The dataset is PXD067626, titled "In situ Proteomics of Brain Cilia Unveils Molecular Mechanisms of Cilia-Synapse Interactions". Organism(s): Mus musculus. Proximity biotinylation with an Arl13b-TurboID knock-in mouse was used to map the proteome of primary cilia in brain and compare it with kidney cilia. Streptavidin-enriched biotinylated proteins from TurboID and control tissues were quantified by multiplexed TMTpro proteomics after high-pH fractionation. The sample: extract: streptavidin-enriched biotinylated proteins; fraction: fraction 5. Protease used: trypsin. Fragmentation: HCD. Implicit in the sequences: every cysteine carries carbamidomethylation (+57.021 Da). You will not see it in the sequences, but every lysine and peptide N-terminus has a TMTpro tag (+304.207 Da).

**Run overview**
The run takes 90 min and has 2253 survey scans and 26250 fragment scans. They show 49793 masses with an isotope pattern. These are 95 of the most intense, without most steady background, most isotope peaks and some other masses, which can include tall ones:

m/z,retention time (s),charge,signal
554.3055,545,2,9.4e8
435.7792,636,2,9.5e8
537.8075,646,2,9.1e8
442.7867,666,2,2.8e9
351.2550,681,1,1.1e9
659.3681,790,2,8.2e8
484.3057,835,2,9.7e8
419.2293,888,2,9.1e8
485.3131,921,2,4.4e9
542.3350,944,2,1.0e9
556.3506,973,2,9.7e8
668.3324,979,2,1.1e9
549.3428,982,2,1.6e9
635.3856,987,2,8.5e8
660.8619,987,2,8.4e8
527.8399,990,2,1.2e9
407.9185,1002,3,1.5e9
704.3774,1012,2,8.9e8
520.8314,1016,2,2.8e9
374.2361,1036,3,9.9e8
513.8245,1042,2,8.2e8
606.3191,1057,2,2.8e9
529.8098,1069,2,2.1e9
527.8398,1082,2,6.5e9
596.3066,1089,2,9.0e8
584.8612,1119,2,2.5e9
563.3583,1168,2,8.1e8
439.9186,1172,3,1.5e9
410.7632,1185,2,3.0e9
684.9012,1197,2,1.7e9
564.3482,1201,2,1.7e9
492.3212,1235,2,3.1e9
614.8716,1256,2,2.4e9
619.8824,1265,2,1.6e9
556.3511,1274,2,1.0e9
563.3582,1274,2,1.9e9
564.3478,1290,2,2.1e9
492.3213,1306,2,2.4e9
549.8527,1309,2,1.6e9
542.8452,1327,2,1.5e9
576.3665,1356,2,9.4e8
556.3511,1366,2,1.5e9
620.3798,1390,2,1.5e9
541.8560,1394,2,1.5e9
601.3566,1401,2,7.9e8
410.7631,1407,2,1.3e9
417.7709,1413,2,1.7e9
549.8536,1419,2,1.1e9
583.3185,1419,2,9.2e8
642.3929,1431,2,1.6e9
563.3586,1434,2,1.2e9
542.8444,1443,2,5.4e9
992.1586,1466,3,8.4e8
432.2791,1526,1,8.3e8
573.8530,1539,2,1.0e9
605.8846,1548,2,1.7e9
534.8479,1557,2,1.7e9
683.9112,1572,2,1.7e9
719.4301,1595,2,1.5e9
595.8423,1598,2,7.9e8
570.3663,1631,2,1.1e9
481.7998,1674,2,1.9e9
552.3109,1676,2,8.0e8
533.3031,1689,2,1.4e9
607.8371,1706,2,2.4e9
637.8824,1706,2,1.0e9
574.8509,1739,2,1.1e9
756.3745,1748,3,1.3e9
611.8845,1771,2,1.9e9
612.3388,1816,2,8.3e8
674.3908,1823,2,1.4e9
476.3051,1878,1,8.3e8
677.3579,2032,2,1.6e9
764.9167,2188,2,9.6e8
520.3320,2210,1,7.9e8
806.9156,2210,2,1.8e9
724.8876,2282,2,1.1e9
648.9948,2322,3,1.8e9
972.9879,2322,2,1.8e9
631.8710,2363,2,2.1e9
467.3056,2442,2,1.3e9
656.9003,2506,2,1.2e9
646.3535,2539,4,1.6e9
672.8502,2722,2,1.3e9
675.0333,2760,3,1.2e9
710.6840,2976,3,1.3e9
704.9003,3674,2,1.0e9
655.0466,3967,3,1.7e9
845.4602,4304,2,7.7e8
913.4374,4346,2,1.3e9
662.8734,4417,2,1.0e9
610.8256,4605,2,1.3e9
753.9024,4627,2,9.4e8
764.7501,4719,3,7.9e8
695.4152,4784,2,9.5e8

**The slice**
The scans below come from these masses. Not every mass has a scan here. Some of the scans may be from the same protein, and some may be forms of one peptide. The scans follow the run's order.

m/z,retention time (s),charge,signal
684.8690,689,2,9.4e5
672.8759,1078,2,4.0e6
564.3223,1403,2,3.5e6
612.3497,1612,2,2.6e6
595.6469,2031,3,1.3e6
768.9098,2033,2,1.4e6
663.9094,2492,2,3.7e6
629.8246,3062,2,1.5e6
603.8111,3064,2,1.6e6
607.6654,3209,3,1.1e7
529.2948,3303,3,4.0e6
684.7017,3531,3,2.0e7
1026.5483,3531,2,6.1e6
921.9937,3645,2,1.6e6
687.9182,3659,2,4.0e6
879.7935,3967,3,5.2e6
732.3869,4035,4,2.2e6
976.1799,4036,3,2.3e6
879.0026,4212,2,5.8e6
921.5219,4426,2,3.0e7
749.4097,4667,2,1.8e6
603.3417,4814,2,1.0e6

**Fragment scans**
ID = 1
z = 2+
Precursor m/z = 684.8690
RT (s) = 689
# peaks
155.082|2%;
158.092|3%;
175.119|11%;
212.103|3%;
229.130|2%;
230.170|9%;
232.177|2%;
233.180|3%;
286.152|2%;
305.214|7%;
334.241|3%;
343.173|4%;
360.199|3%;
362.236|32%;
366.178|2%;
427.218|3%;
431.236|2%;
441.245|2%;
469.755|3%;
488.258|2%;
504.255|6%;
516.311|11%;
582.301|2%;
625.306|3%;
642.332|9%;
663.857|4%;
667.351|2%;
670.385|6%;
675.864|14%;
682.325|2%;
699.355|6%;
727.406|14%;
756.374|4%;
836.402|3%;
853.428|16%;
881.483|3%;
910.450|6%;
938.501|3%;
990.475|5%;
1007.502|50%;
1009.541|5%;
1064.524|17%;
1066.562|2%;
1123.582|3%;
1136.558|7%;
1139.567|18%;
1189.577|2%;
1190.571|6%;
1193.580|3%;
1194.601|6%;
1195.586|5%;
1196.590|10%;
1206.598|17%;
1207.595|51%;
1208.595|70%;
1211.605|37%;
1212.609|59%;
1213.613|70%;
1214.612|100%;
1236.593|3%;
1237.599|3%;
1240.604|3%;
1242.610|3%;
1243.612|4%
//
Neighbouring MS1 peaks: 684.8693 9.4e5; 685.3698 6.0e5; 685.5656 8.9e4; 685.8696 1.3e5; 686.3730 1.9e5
Top hit: GPGPGGPGGAGGAR [99%]
Protein: Neurogranin (Nrgn, P60761)
Ion assignments: y1 +R 175.12; y4 +GGA 360.20; y5 +A 431.24; y6 +G 488.26; y8 +PG 642.33; y9 +G 699.36; y10 +G 756.37; y11 +P 853.43; y11^2 427.22; y12 +G 910.45; y13 +P 1007.50; y13^2 504.26; b1 +G 362.24; b3 +PG 516.31; b5 +PG 670.39; b6 +G 727.41; b8 +PG 881.48; b9 +G 938.50; b10 +A 1009.54; b11 +G 1066.56; b12 +G 1123.58; y1-NH3 158.09; y2-NH3 229.13; y3-NH3 286.15; y4-NH3 343.17; y8-NH3 625.31; y9-NH3 682.33; y11-NH3 836.40; y13-NH3 990.48; a1 334.24; p-H2O^2 675.86; GPG internal 212.10; PGPGG internal 366.18; tag ion 305.21

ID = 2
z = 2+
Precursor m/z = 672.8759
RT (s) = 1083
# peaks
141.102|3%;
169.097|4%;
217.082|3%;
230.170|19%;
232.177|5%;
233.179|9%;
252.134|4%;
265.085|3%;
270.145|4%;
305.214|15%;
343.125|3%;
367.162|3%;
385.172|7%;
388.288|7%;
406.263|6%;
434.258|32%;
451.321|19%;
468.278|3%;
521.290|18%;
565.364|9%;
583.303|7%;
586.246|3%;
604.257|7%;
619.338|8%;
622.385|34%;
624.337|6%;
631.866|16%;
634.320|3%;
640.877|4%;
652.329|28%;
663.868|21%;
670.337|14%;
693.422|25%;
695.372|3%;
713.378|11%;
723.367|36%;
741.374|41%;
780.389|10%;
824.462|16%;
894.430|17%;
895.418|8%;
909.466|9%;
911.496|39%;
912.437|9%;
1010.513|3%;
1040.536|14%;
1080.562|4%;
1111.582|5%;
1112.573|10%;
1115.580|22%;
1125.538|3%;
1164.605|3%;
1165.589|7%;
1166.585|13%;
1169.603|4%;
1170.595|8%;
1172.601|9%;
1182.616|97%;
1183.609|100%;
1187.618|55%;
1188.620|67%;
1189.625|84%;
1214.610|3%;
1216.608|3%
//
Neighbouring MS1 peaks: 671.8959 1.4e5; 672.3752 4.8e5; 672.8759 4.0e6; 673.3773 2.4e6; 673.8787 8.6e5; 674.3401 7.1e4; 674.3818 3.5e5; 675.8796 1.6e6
Top hit: ESMAGNK [99%]
Protein: Chromodomain-helicase-DNA-binding protein 4 (Chd4, Q6PDQ2)
Ion assignments: y1 +K 451.32; y2 +N 565.36; y3 +G 622.39; y4 +A 693.42; y5 +M 824.46; y6 +S 911.50; b1 +E 434.26; b2 +S 521.29; b3 +M 652.33; b4 +A 723.37; b5 +G 780.39; b6 +N 894.43; b3-H2O 634.32; a1 406.26; a3 624.34; a4 695.37; p-H2O^2 663.87; tag ion 305.21

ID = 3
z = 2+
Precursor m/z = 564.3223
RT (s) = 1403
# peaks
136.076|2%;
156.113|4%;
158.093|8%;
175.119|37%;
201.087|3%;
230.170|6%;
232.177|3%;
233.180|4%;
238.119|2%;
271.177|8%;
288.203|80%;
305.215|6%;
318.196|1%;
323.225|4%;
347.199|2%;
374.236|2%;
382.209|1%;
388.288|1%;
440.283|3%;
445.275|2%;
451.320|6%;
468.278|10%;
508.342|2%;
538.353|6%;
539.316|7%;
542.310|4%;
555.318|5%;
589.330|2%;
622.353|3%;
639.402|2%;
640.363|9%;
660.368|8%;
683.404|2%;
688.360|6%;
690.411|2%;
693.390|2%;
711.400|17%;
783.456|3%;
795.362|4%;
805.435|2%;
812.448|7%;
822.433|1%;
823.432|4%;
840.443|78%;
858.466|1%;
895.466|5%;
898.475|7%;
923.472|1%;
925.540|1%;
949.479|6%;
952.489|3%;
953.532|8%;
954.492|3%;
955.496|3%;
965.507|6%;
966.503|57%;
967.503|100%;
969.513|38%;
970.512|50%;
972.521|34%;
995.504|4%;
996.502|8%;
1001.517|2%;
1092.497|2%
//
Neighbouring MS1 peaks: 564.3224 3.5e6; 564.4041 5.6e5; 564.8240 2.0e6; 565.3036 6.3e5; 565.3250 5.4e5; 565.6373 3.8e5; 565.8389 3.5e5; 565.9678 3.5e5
Top hit: YATAEIR [99%]
Protein: Ganglioside-induced differentiation-associated protein 1-like 1 (Gdap1l1, Q8VE33)
Ion assignments: y1 +R 175.12; y2 +I 288.20; y5 +TAE 589.33; y6 +A 660.37; b1 +Y 468.28; b2 +A 539.32; b3 +T 640.36; b4 +A 711.40; b5 +E 840.44; b6 +I 953.53; y1-NH3 158.09; y2-NH3 271.18; b3-H2O 622.35; b4-H2O 693.39; b5-H2O 822.43; a1 440.28; a4 683.40; a5 812.45; p-H2O^2 555.32; AE internal 201.09; immonium Y 136.08; tag ion 305.22

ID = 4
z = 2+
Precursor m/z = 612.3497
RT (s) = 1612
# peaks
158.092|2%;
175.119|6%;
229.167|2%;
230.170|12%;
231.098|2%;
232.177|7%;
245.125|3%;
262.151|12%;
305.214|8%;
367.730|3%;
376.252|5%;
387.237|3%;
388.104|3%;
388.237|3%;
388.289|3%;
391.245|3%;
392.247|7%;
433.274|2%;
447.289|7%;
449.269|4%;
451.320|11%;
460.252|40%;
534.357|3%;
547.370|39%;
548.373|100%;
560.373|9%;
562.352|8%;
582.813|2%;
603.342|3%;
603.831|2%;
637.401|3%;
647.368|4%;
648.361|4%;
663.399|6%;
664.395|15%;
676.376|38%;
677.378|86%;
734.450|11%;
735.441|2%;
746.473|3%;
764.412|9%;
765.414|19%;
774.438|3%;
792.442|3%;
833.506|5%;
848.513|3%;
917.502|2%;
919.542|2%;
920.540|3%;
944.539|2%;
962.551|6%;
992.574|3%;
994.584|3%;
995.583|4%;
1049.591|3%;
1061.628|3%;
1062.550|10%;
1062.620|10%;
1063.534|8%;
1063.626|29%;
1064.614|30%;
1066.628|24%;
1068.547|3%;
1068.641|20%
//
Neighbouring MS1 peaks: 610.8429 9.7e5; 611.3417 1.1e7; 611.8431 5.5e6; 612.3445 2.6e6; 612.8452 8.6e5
Top hit: QLSLSESR [90%]
Protein: Peptide-N(4)-(N-acetyl-beta-glucosaminyl)asparagine amidase (Ngly1, Q9JI78)
Ion assignments: y1 +R 175.12; y2 +S 262.15; b1 +Q 433.27; b4 +LSL 746.47; b5 +S 833.51; b6 +E 962.55; b7 +S 1049.59; y1-NH3 158.09; y2-NH3 245.13; b6-H2O 944.54; p-H2O^2 603.34; p-NH3^2 603.83; tag ion 305.21

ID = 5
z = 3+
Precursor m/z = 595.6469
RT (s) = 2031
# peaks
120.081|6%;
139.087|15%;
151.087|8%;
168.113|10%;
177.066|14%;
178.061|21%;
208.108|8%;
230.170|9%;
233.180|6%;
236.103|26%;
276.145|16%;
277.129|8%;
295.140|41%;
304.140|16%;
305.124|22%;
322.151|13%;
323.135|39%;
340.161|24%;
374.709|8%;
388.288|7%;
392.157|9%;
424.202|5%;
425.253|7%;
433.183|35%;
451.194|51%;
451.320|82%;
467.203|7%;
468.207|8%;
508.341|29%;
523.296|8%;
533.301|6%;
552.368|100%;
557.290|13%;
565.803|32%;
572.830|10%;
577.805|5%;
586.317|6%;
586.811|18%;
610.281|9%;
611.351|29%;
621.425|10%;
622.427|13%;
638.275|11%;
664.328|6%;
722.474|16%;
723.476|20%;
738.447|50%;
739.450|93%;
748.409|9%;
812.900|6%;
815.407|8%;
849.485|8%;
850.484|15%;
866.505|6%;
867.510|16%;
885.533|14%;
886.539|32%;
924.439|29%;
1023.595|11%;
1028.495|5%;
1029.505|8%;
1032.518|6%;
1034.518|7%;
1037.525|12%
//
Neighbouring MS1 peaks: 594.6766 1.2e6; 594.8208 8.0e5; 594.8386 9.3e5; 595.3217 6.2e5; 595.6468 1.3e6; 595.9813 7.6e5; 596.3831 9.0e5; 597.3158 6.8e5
Top hit: NNFEDLHCK [95%]
Protein: Rab GTPase-activating protein 1-like (Rabgap1l, A6H6A9)
Ion assignments: y1 +K 451.32; y2 +C 611.35; y3 +H 748.41; y3^2 374.71; b2 +NN 533.30; b5 +FED 924.44; b6 +L 1037.53; immonium F 120.08

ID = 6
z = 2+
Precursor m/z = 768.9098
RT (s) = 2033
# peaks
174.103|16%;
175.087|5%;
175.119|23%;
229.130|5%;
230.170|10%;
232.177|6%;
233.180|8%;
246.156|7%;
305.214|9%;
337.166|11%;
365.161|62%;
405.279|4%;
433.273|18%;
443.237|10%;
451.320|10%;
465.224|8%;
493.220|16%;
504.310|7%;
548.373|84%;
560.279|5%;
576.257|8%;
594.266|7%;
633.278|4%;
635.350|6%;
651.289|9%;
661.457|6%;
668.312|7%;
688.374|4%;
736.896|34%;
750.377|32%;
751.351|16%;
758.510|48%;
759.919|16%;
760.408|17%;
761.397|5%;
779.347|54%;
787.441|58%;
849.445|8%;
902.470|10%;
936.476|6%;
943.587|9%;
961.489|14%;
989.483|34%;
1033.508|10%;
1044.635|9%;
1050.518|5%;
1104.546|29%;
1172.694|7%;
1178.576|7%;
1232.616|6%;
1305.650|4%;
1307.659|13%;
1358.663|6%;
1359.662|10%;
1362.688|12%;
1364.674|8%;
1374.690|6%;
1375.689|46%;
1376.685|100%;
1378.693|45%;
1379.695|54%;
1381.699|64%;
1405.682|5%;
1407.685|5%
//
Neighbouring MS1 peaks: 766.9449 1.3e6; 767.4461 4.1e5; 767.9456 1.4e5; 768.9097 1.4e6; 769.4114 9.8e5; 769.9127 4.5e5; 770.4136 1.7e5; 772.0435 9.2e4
Top hit: QAMDVSNQLAR [99%]
Protein: Glutathione S-transferase Mu 4 (Gstm4, Q8R5I6)
Ion assignments: y1 +R 175.12; y2 +A 246.16; y6 688.37; y7 +V 787.44; y8 +D 902.47; y9 +M 1033.51; y10 +A 1104.55; b1 +Q 433.27; b2 +A 504.31; b3 +M 635.35; b4 +D 750.38; b5 +V 849.45; b6 +S 936.48; b7 +N 1050.52; b8 +Q 1178.58; b10 +LA 1362.69; y2-NH3 229.13; a1 405.28; tag ion 305.21

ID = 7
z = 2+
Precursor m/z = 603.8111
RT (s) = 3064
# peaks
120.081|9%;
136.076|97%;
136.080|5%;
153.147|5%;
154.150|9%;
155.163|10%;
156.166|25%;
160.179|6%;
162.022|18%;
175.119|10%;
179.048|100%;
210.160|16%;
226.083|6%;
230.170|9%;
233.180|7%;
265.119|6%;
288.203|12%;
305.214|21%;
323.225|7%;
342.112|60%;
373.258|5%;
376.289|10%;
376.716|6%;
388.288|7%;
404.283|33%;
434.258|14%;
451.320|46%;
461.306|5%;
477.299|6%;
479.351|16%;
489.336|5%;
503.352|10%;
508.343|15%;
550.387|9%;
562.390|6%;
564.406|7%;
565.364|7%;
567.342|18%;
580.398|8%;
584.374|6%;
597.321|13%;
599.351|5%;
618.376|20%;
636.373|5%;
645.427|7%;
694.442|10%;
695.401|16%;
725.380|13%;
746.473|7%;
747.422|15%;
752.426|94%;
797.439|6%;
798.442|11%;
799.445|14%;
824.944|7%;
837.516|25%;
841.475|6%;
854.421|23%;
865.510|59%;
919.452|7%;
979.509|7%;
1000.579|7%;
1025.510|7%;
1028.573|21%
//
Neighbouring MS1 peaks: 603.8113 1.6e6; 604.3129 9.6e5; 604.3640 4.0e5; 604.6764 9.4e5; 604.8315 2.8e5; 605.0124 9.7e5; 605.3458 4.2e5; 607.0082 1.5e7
Top hit: VYQGLYC [99%]
Protein: 26S proteasome non-ATPase regulatory subunit 6 (Psmd6, Q99JI4)
Ion assignments: y1 +C 179.05; y2 +Y 342.11; b1 +V 404.28; b2 +Y 567.34; b3 +Q 695.40; b4 +G 752.43; b5 +L 865.51; b6 +Y 1028.57; a1 376.29; a5 837.52; a6 1000.58; immonium Y 136.08; tag ion 305.21

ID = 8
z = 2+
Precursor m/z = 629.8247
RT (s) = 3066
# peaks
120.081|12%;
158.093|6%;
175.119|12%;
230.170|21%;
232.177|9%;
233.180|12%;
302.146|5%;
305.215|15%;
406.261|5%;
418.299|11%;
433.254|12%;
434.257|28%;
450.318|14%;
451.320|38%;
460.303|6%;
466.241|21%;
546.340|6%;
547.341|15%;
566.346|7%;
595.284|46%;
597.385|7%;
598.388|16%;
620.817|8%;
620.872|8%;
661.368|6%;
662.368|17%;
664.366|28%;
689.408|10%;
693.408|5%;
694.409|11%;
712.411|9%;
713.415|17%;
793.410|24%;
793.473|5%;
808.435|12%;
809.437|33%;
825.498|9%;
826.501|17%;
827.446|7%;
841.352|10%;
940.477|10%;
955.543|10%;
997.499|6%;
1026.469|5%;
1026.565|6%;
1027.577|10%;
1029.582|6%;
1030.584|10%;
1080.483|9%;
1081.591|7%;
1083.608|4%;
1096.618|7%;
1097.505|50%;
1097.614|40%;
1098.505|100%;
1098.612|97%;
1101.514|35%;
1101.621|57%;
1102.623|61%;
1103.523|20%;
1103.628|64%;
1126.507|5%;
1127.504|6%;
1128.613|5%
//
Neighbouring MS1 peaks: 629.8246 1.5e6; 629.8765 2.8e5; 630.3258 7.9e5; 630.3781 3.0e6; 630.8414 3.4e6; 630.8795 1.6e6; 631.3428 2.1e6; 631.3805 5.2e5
Top hit: IMDEFGSR [99%]
Protein: Tubulin--tyrosine ligase-like protein 12 (Ttll12, Q3UDE2)
Ion assignments: y1 +R 175.12; y4 +FGS 466.24; y5 +E 595.28; y7 +MD 841.35; b1 +I 418.30; b3 +MD 664.37; b4 +E 793.41; b5 +F 940.48; b6 +G 997.50; y1-NH3 158.09; y3-NH3 302.15; p-H2O^2 620.82; immonium F 120.08; tag ion 305.22

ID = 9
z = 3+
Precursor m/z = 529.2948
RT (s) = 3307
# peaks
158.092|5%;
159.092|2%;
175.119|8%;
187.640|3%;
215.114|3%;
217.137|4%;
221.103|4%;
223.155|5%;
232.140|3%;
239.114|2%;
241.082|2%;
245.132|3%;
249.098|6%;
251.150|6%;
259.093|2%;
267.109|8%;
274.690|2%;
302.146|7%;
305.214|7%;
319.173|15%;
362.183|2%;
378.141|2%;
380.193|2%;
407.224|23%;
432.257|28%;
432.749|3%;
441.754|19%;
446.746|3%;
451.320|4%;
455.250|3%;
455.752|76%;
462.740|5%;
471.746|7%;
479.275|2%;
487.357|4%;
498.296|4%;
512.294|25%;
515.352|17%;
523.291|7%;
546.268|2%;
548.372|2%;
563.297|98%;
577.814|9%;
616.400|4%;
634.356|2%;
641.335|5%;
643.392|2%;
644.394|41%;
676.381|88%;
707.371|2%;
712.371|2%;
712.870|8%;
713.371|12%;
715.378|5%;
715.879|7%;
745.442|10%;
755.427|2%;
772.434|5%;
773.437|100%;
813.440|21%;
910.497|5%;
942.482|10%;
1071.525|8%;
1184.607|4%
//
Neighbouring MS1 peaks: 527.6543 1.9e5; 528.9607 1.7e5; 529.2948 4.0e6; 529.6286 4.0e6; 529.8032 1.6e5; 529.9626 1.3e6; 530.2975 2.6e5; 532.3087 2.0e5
Top hit: PLEEHLMISGR [99%]
Protein: Rho GTPase-activating protein 44 (Arhgap44, Q5SSM3)
Ion assignments: y1 +R 175.12; y2 +G 232.14; y3 +S 319.17; y4 +I 432.26; y5 +M 563.30; y6 +L 676.38; y7 +H 813.44; y7^2 407.22; y8 +E 942.48; y8^2 471.75; y9 +E 1071.53; y10 +L 1184.61; b2 +PL 515.35; b3 +E 644.39; b4 +E 773.44; b5 +H 910.50; b5^2 455.75; b6^2 +L 512.29; b7^2 +M 577.81; b8^2 +I 634.36; y1-NH3 158.09; y2-NH3 215.11; y3-NH3 302.15; y5-NH3 546.27; y8-H2O^2 462.74; b4-H2O 755.43; b5-H2O^2 446.75; a2 487.36; a3 616.40; a4 745.44; p-H2O^3 523.29; LM-CO internal 217.14; HL-CO internal 223.16; EH-CO internal 239.11; EE-H2O internal 241.08; LM internal 245.13; EH-H2O internal 249.10; HL internal 251.15; EE internal 259.09; EH internal 267.11; EHL-H2O internal 362.18; EHL internal 380.19; tag ion 305.21

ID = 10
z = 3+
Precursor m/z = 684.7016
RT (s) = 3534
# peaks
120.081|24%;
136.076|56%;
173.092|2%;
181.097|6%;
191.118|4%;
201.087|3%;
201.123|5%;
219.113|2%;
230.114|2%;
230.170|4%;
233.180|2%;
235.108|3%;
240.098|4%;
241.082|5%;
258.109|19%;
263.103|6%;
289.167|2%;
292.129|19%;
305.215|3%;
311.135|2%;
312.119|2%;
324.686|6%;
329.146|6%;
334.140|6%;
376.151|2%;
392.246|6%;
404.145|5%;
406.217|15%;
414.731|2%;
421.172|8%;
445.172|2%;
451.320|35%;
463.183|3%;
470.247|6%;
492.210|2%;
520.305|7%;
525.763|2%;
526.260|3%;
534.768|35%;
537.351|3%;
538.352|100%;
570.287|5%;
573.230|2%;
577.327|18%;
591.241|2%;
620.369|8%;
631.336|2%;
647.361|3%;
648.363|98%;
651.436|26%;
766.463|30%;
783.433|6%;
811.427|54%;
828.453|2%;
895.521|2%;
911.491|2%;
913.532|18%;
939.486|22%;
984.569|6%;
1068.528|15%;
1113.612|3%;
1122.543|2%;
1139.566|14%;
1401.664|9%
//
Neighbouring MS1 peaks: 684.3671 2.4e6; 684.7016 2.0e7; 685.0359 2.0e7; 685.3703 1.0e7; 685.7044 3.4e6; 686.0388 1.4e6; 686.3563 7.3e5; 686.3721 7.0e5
Top hit: SQGAYQEAFDISK [99%]
Protein: 14-3-3 protein theta (Ywhaq, P68254)
Ion assignments: y1 +K 451.32; y2 +S 538.35; y3 +I 651.44; y4 +D 766.46; y5 +F 913.53; y6 +A 984.57; y7 +E 1113.61; b1 +S 392.25; b2 +Q 520.31; b3 +G 577.33; b4 +A 648.36; b5 +Y 811.43; b6 +Q 939.49; b7 +E 1068.53; b8 +A 1139.57; b10 +FD 1401.66; y5-H2O 895.52; b4-NH3 631.34; b8-NH3 1122.54; a4 620.37; a5 783.43; a6 911.49; EA-CO internal 173.09; AF-CO internal 191.12; EA internal 201.09; IS internal 201.12; AF internal 219.11; QE-CO internal 230.11; AY internal 235.11; QE-H2O internal 240.10; QE internal 258.11; FD internal 263.10; YQ internal 292.13; QEA-H2O internal 311.14; QEA internal 329.15; AFD internal 334.14; YQE internal 421.17; EAFD internal 463.18; AYQE internal 492.21; immonium F 120.08; immonium Y 136.08; tag ion 305.22

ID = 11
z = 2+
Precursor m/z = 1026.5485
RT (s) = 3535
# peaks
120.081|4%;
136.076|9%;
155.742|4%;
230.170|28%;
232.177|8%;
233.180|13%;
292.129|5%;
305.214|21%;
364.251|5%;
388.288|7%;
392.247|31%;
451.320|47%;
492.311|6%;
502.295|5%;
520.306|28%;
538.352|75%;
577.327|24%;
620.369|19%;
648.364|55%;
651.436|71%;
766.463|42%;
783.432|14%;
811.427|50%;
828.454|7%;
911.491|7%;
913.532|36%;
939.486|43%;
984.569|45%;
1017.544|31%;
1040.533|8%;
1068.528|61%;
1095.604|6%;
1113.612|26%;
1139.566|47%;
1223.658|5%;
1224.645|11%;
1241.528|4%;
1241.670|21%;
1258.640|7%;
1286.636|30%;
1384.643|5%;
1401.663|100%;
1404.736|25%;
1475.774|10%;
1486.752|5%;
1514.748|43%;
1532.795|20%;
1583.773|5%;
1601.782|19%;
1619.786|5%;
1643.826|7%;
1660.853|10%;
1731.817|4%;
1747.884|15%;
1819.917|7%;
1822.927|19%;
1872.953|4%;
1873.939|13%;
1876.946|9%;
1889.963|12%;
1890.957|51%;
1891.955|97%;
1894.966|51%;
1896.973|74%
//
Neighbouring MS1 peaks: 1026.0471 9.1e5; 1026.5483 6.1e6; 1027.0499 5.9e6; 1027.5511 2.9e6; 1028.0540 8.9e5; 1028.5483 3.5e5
Same neutral mass as scan 10, in a different charge state and at about the same time. Shared peaks include that scan's b10, y1, y2, y3, y4, y5, y6 and y7.
Top hit: SQGAYQEAFDISK [99%]
Protein: 14-3-3 protein theta (Ywhaq, P68254)
Ion assignments: y1 +K 451.32; y2 +S 538.35; y3 +I 651.44; y4 +D 766.46; y5 +F 913.53; y6 +A 984.57; y7 +E 1113.61; y8 +Q 1241.67; y9 +Y 1404.74; y10 +A 1475.77; y11 +G 1532.80; y12 +Q 1660.85; b1 +S 392.25; b2 +Q 520.31; b3 +G 577.33; b4 +A 648.36; b5 +Y 811.43; b6 +Q 939.49; b7 +E 1068.53; b8 +A 1139.57; b9 +F 1286.64; b10 +D 1401.66; b11 +I 1514.75; b12 +S 1601.78; y7-H2O 1095.60; y8-H2O 1223.66; y8-NH3 1224.65; y12-NH3 1643.83; b2-H2O 502.30; b10-NH3 1384.64; b12-H2O 1583.77; a1 364.25; a2 492.31; a4 620.37; a5 783.43; a6 911.49; a7 1040.53; a9 1258.64; a11 1486.75; p-H2O^2 1017.54; YQ internal 292.13; immonium F 120.08; immonium Y 136.08; tag ion 305.21

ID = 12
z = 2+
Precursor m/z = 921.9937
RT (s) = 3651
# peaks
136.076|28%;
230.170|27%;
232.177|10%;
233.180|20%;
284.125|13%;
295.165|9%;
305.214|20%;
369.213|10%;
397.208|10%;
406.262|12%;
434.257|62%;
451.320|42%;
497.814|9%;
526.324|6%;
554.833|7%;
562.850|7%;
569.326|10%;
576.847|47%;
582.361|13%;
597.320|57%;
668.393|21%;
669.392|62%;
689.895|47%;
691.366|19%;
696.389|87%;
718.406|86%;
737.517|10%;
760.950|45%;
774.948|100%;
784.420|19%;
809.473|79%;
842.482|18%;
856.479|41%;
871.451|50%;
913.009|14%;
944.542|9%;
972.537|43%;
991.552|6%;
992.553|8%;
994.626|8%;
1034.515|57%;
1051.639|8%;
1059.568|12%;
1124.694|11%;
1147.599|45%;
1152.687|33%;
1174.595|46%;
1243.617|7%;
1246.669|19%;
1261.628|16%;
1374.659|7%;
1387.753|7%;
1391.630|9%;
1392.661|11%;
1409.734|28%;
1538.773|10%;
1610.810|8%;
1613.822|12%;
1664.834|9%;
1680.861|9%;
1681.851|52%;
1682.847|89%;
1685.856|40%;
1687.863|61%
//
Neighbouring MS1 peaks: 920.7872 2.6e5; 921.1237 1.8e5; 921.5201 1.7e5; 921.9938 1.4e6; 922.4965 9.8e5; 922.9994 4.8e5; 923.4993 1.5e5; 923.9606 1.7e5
Top hit: EYVLYSDSMK [99%]
Protein: Sorting nexin-30 (Snx30, Q8CE50)
Ion assignments: y1 +K 451.32; y2 +M 582.36; y3 +S 669.39; y4 +D 784.42; y5 +S 871.45; y6 +Y 1034.52; y7 +L 1147.60; y8 +V 1246.67; y9 +Y 1409.73; b1 +E 434.26; b2 +Y 597.32; b3 +V 696.39; b4 +L 809.47; b5 +Y 972.54; b6 +S 1059.57; b7 +D 1174.60; b8 +S 1261.63; b9 +M 1392.66; b8-H2O 1243.62; b9-H2O 1374.66; a1 406.26; a2 569.33; a3 668.39; a5 944.54; immonium Y 136.08; tag ion 305.21

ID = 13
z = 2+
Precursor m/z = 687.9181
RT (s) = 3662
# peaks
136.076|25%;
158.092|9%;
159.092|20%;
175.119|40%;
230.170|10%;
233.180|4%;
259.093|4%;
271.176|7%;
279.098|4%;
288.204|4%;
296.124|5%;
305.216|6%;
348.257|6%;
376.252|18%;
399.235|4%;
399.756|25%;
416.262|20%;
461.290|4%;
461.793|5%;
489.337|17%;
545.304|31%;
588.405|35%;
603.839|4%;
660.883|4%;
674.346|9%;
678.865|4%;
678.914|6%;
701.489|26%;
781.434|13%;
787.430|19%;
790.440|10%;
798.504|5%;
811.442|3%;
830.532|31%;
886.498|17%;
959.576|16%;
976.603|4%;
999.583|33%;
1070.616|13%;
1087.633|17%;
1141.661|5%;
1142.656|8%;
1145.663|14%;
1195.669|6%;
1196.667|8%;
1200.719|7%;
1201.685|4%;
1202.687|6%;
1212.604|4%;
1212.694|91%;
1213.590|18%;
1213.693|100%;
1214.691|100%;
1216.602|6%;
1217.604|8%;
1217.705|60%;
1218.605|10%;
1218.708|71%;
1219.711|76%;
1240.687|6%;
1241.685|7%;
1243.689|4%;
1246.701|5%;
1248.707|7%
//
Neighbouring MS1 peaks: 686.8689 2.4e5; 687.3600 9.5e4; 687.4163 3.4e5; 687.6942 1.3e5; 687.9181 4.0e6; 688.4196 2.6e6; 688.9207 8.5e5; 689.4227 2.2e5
Top hit: ALVIEEQLR [99%]
Protein: Chromodomain-helicase-DNA-binding protein 4 (Chd4, Q6PDQ2) (or a close relative)
Ion assignments: y1 +R 175.12; y2 +L 288.20; y3 +Q 416.26; y4 +E 545.30; y5 +E 674.35; y6 +I 787.43; y7 +V 886.50; y8 +L 999.58; b1 +A 376.25; b2 +L 489.34; b3 +V 588.41; b4 +I 701.49; b5 +E 830.53; b6 +E 959.58; b7 +Q 1087.63; b8 +L 1200.72; y1-NH3 158.09; y2-NH3 271.18; y3-NH3 399.24; b7-NH3 1070.62; a1 348.26; p-H2O^2 678.91; tag ion 305.22

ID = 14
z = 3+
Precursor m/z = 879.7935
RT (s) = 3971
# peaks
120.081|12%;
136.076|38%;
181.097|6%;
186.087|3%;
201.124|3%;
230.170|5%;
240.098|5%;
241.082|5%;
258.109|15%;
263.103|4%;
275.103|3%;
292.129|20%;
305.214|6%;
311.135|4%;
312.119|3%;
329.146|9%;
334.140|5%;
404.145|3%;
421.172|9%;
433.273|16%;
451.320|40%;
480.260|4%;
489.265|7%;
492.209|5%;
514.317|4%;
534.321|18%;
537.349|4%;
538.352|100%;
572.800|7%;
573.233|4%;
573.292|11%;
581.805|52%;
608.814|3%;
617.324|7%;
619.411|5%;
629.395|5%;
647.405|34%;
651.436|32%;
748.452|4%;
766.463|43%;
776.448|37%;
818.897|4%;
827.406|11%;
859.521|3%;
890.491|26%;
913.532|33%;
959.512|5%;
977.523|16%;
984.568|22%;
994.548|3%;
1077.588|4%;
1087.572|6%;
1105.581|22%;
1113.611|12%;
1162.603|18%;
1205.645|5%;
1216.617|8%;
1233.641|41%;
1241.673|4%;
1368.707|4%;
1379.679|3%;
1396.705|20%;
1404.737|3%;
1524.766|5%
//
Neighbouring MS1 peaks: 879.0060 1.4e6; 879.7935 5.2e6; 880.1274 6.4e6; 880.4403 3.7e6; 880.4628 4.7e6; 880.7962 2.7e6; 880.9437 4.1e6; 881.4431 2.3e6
Relative to scan 10, this peptide measures about 585.28 Da heavier. Shared peaks include scan 10's y1, y2, y3, y4, y5, y6 and y7. Moved by the same mass: scan 10's b1 to 977.52 (b6 here), b2 to 1105.58 (b7 here), b3 to 1162.60 (b8 here), b4 to 1233.64 (b9 here), b5 to 1396.71 (b10 here).
Top hit: QTIENSQGAYQEAFDISK [99%]
Protein: 14-3-3 protein theta (Ywhaq, P68254)
Ion assignments: y1 +K 451.32; y2 +S 538.35; y3 +I 651.44; y4 +D 766.46; y5 +F 913.53; y6 +A 984.57; y7 +E 1113.61; y8 +Q 1241.67; y9 +Y 1404.74; b1 +Q 433.27; b2 +T 534.32; b3 +I 647.41; b4 +E 776.45; b5 +N 890.49; b6 +S 977.52; b7 +Q 1105.58; b8 +G 1162.60; b9 +A 1233.64; b10 +Y 1396.71; b11 +Q 1524.77; y4-H2O 748.45; b3-H2O 629.40; b6-H2O 959.51; b7-H2O 1087.57; b9-NH3 1216.62; b10-NH3 1379.68; a3 619.41; a7 1077.59; a9 1205.65; a10 1368.71; QG internal 186.09; IS internal 201.12; QE-H2O internal 240.10; QE internal 258.11; FD internal 263.10; YQ internal 292.13; QEA-H2O internal 311.14; QEA internal 329.15; AFD internal 334.14; YQE internal 421.17; AYQE internal 492.21; immonium F 120.08; immonium Y 136.08; tag ion 305.21

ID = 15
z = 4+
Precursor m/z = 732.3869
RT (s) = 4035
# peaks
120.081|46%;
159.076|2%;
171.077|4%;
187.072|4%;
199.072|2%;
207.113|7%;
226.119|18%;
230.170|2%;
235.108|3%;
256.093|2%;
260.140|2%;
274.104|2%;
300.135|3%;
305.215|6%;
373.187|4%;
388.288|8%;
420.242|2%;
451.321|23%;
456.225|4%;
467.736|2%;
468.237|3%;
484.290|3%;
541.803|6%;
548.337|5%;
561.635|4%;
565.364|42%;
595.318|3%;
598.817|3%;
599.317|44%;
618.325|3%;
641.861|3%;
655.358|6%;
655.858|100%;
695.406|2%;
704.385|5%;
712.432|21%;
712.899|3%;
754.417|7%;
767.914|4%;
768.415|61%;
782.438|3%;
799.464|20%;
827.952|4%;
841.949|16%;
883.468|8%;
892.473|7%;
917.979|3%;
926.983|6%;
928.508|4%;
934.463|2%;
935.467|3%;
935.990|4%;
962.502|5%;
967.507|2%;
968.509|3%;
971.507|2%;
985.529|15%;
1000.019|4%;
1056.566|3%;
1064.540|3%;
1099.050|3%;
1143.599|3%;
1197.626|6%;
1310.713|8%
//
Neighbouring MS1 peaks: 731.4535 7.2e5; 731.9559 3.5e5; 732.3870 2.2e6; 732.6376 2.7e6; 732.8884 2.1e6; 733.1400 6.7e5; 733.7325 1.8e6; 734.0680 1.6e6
Top hit: DKDDDLPQFTSAGESFNK [99%]
Protein: Cytosol aminopeptidase (Lap3, Q9CPY7)
Ion assignments: y1 +K 451.32; y2 +N 565.36; y3 +F 712.43; y4 +S 799.46; y5 +E 928.51; y6 +G 985.53; y7 +A 1056.57; y8 +S 1143.60; b1 +D 420.24; b3^2 +KD 484.29; b4^2 +D 541.80; b5 +D 1197.63; b5^2 599.32; b6 +L 1310.71; b6^2 655.86; b7^2 +P 704.39; b8^2 +Q 768.42; b9^2 +F 841.95; b10^2 +T 892.47; b11^2 +S 935.99; b12^2 +A 971.51; b13^2 +G 1000.02; b14^2 +E 1064.54; y2-NH3 548.34; y3-NH3 695.41; y4-NH3 782.44; y6-NH3 968.51; b10-H2O^2 883.47; b11-H2O^2 926.98; b12-H2O^2 962.50; b15-H2O^2 1099.05; SA internal 159.08; GE internal 187.07; SF-CO internal 207.11; PQ internal 226.12; SF internal 235.11; GES-H2O internal 256.09; GES internal 274.10; PQF internal 373.19; immonium F 120.08; tag ion 305.22

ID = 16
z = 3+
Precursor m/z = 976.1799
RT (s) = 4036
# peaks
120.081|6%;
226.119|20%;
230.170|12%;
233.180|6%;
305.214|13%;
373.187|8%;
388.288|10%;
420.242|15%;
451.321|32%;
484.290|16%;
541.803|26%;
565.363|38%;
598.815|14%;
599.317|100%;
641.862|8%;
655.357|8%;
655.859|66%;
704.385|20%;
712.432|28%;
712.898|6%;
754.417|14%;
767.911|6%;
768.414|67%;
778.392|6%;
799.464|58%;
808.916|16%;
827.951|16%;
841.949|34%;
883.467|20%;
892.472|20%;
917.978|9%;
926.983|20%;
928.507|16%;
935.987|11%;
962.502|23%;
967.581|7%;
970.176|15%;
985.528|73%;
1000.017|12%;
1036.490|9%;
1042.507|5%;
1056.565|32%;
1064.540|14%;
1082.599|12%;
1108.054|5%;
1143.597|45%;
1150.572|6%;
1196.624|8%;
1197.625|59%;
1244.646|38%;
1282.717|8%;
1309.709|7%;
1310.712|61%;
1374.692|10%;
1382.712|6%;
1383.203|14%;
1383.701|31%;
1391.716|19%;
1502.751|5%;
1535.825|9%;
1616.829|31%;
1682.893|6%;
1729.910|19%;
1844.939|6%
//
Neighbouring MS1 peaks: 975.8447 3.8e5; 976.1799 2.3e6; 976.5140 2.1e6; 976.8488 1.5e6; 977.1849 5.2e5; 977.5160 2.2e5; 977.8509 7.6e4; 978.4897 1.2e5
Same neutral mass as scan 15, in a different charge state and at about the same time. Shared peaks include scan 15's y1, y2, y3, y4, y5, y6, y7 and y8.
Top hit: DKDDDLPQFTSAGESFNK [99%]
Protein: Cytosol aminopeptidase (Lap3, Q9CPY7)
Ion assignments: y1 +K 451.32; y2 +N 565.36; y3 +F 712.43; y4 +S 799.46; y5 +E 928.51; y6 +G 985.53; y7 +A 1056.57; y8 +S 1143.60; y9 +T 1244.65; y10 +F 1391.72; y12 +PQ 1616.83; y12^2 808.92; y13 +L 1729.91; y14 +D 1844.94; b1 +D 420.24; b3^2 +KD 484.29; b4 +D 1082.60; b4^2 541.80; b5 +D 1197.63; b5^2 599.32; b6 +L 1310.71; b6^2 655.86; b7^2 +P 704.39; b8 +Q 1535.83; b8^2 768.41; b9 +F 1682.89; b9^2 841.95; b10^2 +T 892.47; b11^2 +S 935.99; b13^2 +AG 1000.02; b14^2 +E 1064.54; b15^2 +S 1108.05; y10-NH3 1374.69; y11-NH3 1502.75; b10-H2O^2 883.47; b11-H2O^2 926.98; b12-H2O^2 962.50; a6 1282.72; p-H2O^3 970.18; PQ internal 226.12; PQF internal 373.19; KDDD internal 778.39; immonium F 120.08; tag ion 305.21

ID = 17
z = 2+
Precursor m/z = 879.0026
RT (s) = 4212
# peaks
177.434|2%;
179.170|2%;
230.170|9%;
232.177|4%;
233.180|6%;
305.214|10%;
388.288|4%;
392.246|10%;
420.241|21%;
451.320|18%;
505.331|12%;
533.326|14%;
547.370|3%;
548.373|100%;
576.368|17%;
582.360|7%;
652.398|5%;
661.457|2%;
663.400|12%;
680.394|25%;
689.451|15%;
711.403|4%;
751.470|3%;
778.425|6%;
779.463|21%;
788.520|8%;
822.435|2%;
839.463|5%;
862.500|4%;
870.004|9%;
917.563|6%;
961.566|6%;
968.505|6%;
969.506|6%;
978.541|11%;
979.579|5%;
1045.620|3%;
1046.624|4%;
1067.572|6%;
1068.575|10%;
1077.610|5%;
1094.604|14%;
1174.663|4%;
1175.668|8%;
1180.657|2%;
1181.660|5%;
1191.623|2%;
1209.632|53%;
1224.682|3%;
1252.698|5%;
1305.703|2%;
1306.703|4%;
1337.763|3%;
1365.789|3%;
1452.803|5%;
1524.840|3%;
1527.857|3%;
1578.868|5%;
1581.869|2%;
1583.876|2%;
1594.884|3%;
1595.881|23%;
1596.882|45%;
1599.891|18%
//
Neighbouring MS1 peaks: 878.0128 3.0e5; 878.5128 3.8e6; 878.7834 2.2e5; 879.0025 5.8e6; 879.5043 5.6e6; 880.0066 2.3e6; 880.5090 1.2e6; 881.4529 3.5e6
Top hit: DLFVTVDDPK [99%]
Protein: Sorting nexin-30 (Snx30, Q8CE50)
Ion assignments: y1 +K 451.32; y2 +P 548.37; y3 +D 663.40; y4 +D 778.43; y6 +TV 978.54; y7 +V 1077.61; y8 +F 1224.68; y9 +L 1337.76; b1 +D 420.24; b2 +L 533.33; b3 +F 680.39; b4 +V 779.46; b6 +TV 979.58; b7 +D 1094.60; b8 +D 1209.63; b5-H2O 862.50; b6-H2O 961.57; b8-H2O 1191.62; a1 392.25; a2 505.33; a3 652.40; a4 751.47; p-H2O^2 870.00; tag ion 305.21

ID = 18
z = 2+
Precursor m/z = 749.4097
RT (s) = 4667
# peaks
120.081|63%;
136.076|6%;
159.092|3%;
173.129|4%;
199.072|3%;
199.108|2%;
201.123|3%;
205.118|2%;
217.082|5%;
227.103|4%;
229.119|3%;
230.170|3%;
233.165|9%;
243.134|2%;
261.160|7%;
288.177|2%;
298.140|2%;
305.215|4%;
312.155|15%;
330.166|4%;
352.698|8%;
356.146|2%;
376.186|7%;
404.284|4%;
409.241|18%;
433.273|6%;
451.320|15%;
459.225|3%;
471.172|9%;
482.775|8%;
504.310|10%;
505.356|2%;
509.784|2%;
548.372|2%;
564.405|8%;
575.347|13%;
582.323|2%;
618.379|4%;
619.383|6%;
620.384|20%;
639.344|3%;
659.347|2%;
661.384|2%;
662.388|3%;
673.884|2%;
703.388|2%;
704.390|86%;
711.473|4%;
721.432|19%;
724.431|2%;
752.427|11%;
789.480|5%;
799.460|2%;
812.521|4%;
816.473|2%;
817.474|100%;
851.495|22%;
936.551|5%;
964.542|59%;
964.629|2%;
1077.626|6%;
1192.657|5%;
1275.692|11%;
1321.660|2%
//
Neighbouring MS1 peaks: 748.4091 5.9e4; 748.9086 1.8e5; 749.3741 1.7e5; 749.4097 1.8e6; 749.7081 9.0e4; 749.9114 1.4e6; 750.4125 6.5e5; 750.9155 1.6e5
Top hit: QAAELFLDTVS [99%]
Protein: 26S proteasome non-ATPase regulatory subunit 6 (Psmd6, Q99JI4)
Ion assignments: y2 +VS 205.12; b1 +Q 433.27; b2 +A 504.31; b3 +A 575.35; b4 +E 704.39; b5 +L 817.47; b6 +F 964.54; b7 +L 1077.63; b8 +D 1192.66; b5-H2O 799.46; b9-H2O 1275.69; a5 789.48; a6 936.55; TV-CO internal 173.13; DT-H2O internal 199.07; TV internal 201.12; DT internal 217.08; LD internal 229.12; LF-CO internal 233.17; EL internal 243.13; LF internal 261.16; LDT-H2O internal 312.16; LDT internal 330.17; FLD internal 376.19; immonium F 120.08; tag ion 305.22

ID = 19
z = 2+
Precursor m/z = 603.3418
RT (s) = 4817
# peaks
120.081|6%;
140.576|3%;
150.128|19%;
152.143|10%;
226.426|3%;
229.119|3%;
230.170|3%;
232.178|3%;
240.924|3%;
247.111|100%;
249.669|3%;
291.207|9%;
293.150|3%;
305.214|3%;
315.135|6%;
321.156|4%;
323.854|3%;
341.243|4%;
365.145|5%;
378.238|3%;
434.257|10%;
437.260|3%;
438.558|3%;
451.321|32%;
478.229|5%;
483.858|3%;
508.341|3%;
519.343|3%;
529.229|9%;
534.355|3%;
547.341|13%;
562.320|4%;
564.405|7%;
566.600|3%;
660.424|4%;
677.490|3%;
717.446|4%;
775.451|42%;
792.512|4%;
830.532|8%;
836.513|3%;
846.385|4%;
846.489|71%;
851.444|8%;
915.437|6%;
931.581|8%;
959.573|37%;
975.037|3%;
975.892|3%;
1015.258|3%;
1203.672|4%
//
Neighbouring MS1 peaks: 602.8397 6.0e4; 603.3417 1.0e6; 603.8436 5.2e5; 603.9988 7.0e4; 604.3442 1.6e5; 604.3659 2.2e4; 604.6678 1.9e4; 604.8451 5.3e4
Top hit: ELLDALPM [98%]
Protein: Ganglioside-induced differentiation-associated protein 1-like 1 (Gdap1l1, Q8VE33)
Ion assignments: y2 +PM 247.11; b1 +E 434.26; b2 +L 547.34; b3 +L 660.42; b4 +D 775.45; b5 +A 846.49; b6 +L 959.57; a2 519.34; a6 931.58; LD internal 229.12; tag ion 305.21

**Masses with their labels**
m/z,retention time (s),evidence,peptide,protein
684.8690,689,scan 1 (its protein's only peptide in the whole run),GPGPGGPGGAGGAR,Nrgn (rests on one peptide)
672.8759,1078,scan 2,ESMAGNK,Chd4
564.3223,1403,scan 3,YATAEIR,Gdap1l1
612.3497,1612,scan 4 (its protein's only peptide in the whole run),QLSLSESR,Ngly1 (rests on one peptide)
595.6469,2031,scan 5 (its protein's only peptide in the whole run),NNFEDLHCK,Rabgap1l (rests on one peptide)
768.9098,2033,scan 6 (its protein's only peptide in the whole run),QAMDVSNQLAR,Gstm4 (rests on one peptide)
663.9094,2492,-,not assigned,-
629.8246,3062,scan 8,IMDEFGSR,Ttll12
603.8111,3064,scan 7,VYQGLYC,Psmd6
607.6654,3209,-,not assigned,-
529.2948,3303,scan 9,PLEEHLMISGR,Arhgap44
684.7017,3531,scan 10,SQGAYQEAFDISK,Ywhaq
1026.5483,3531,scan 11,SQGAYQEAFDISK,Ywhaq
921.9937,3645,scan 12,EYVLYSDSMK,Snx30
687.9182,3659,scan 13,ALVIEEQLR,Chd4 (or a close relative)
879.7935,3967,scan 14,QTIENSQGAYQEAFDISK,Ywhaq
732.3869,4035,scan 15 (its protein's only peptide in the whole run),DKDDDLPQFTSAGESFNK,Lap3 (rests on one peptide)
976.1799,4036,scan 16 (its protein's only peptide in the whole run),DKDDDLPQFTSAGESFNK,Lap3 (rests on one peptide)
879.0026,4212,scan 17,DLFVTVDDPK,Snx30
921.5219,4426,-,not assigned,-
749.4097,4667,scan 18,QAAELFLDTVS,Psmd6
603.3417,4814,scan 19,ELLDALPM,Gdap1l1

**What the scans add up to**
- Scans 2 and 13: 2 peptides of Chromodomain-helicase-DNA-binding protein 4 (Chd4, Q6PDQ2). These scans cover residues 1795-1803 and 1841-1847 of its 1915 residues. 1 of the peptides could also come from a close relative.
- Scans 3 and 19: 2 peptides of Ganglioside-induced differentiation-associated protein 1-like 1 (Gdap1l1, Q8VE33). These scans cover residues 150-157 and 179-185 of its 370 residues.
- Scans 7 and 18: 2 peptides of 26S proteasome non-ATPase regulatory subunit 6 (Psmd6, Q99JI4). These scans cover residues 182-188 and 196-206 of its 389 residues.
- Scans 10, 11 and 14: 2 peptides of 14-3-3 protein theta (Ywhaq, P68254). These scans cover residues 140-157 of its 245 residues.
- Scans 12 and 17: 2 peptides of Sorting nexin-30 (Snx30, Q8CE50). These scans cover residues 90-99 and 329-338 of its 437 residues.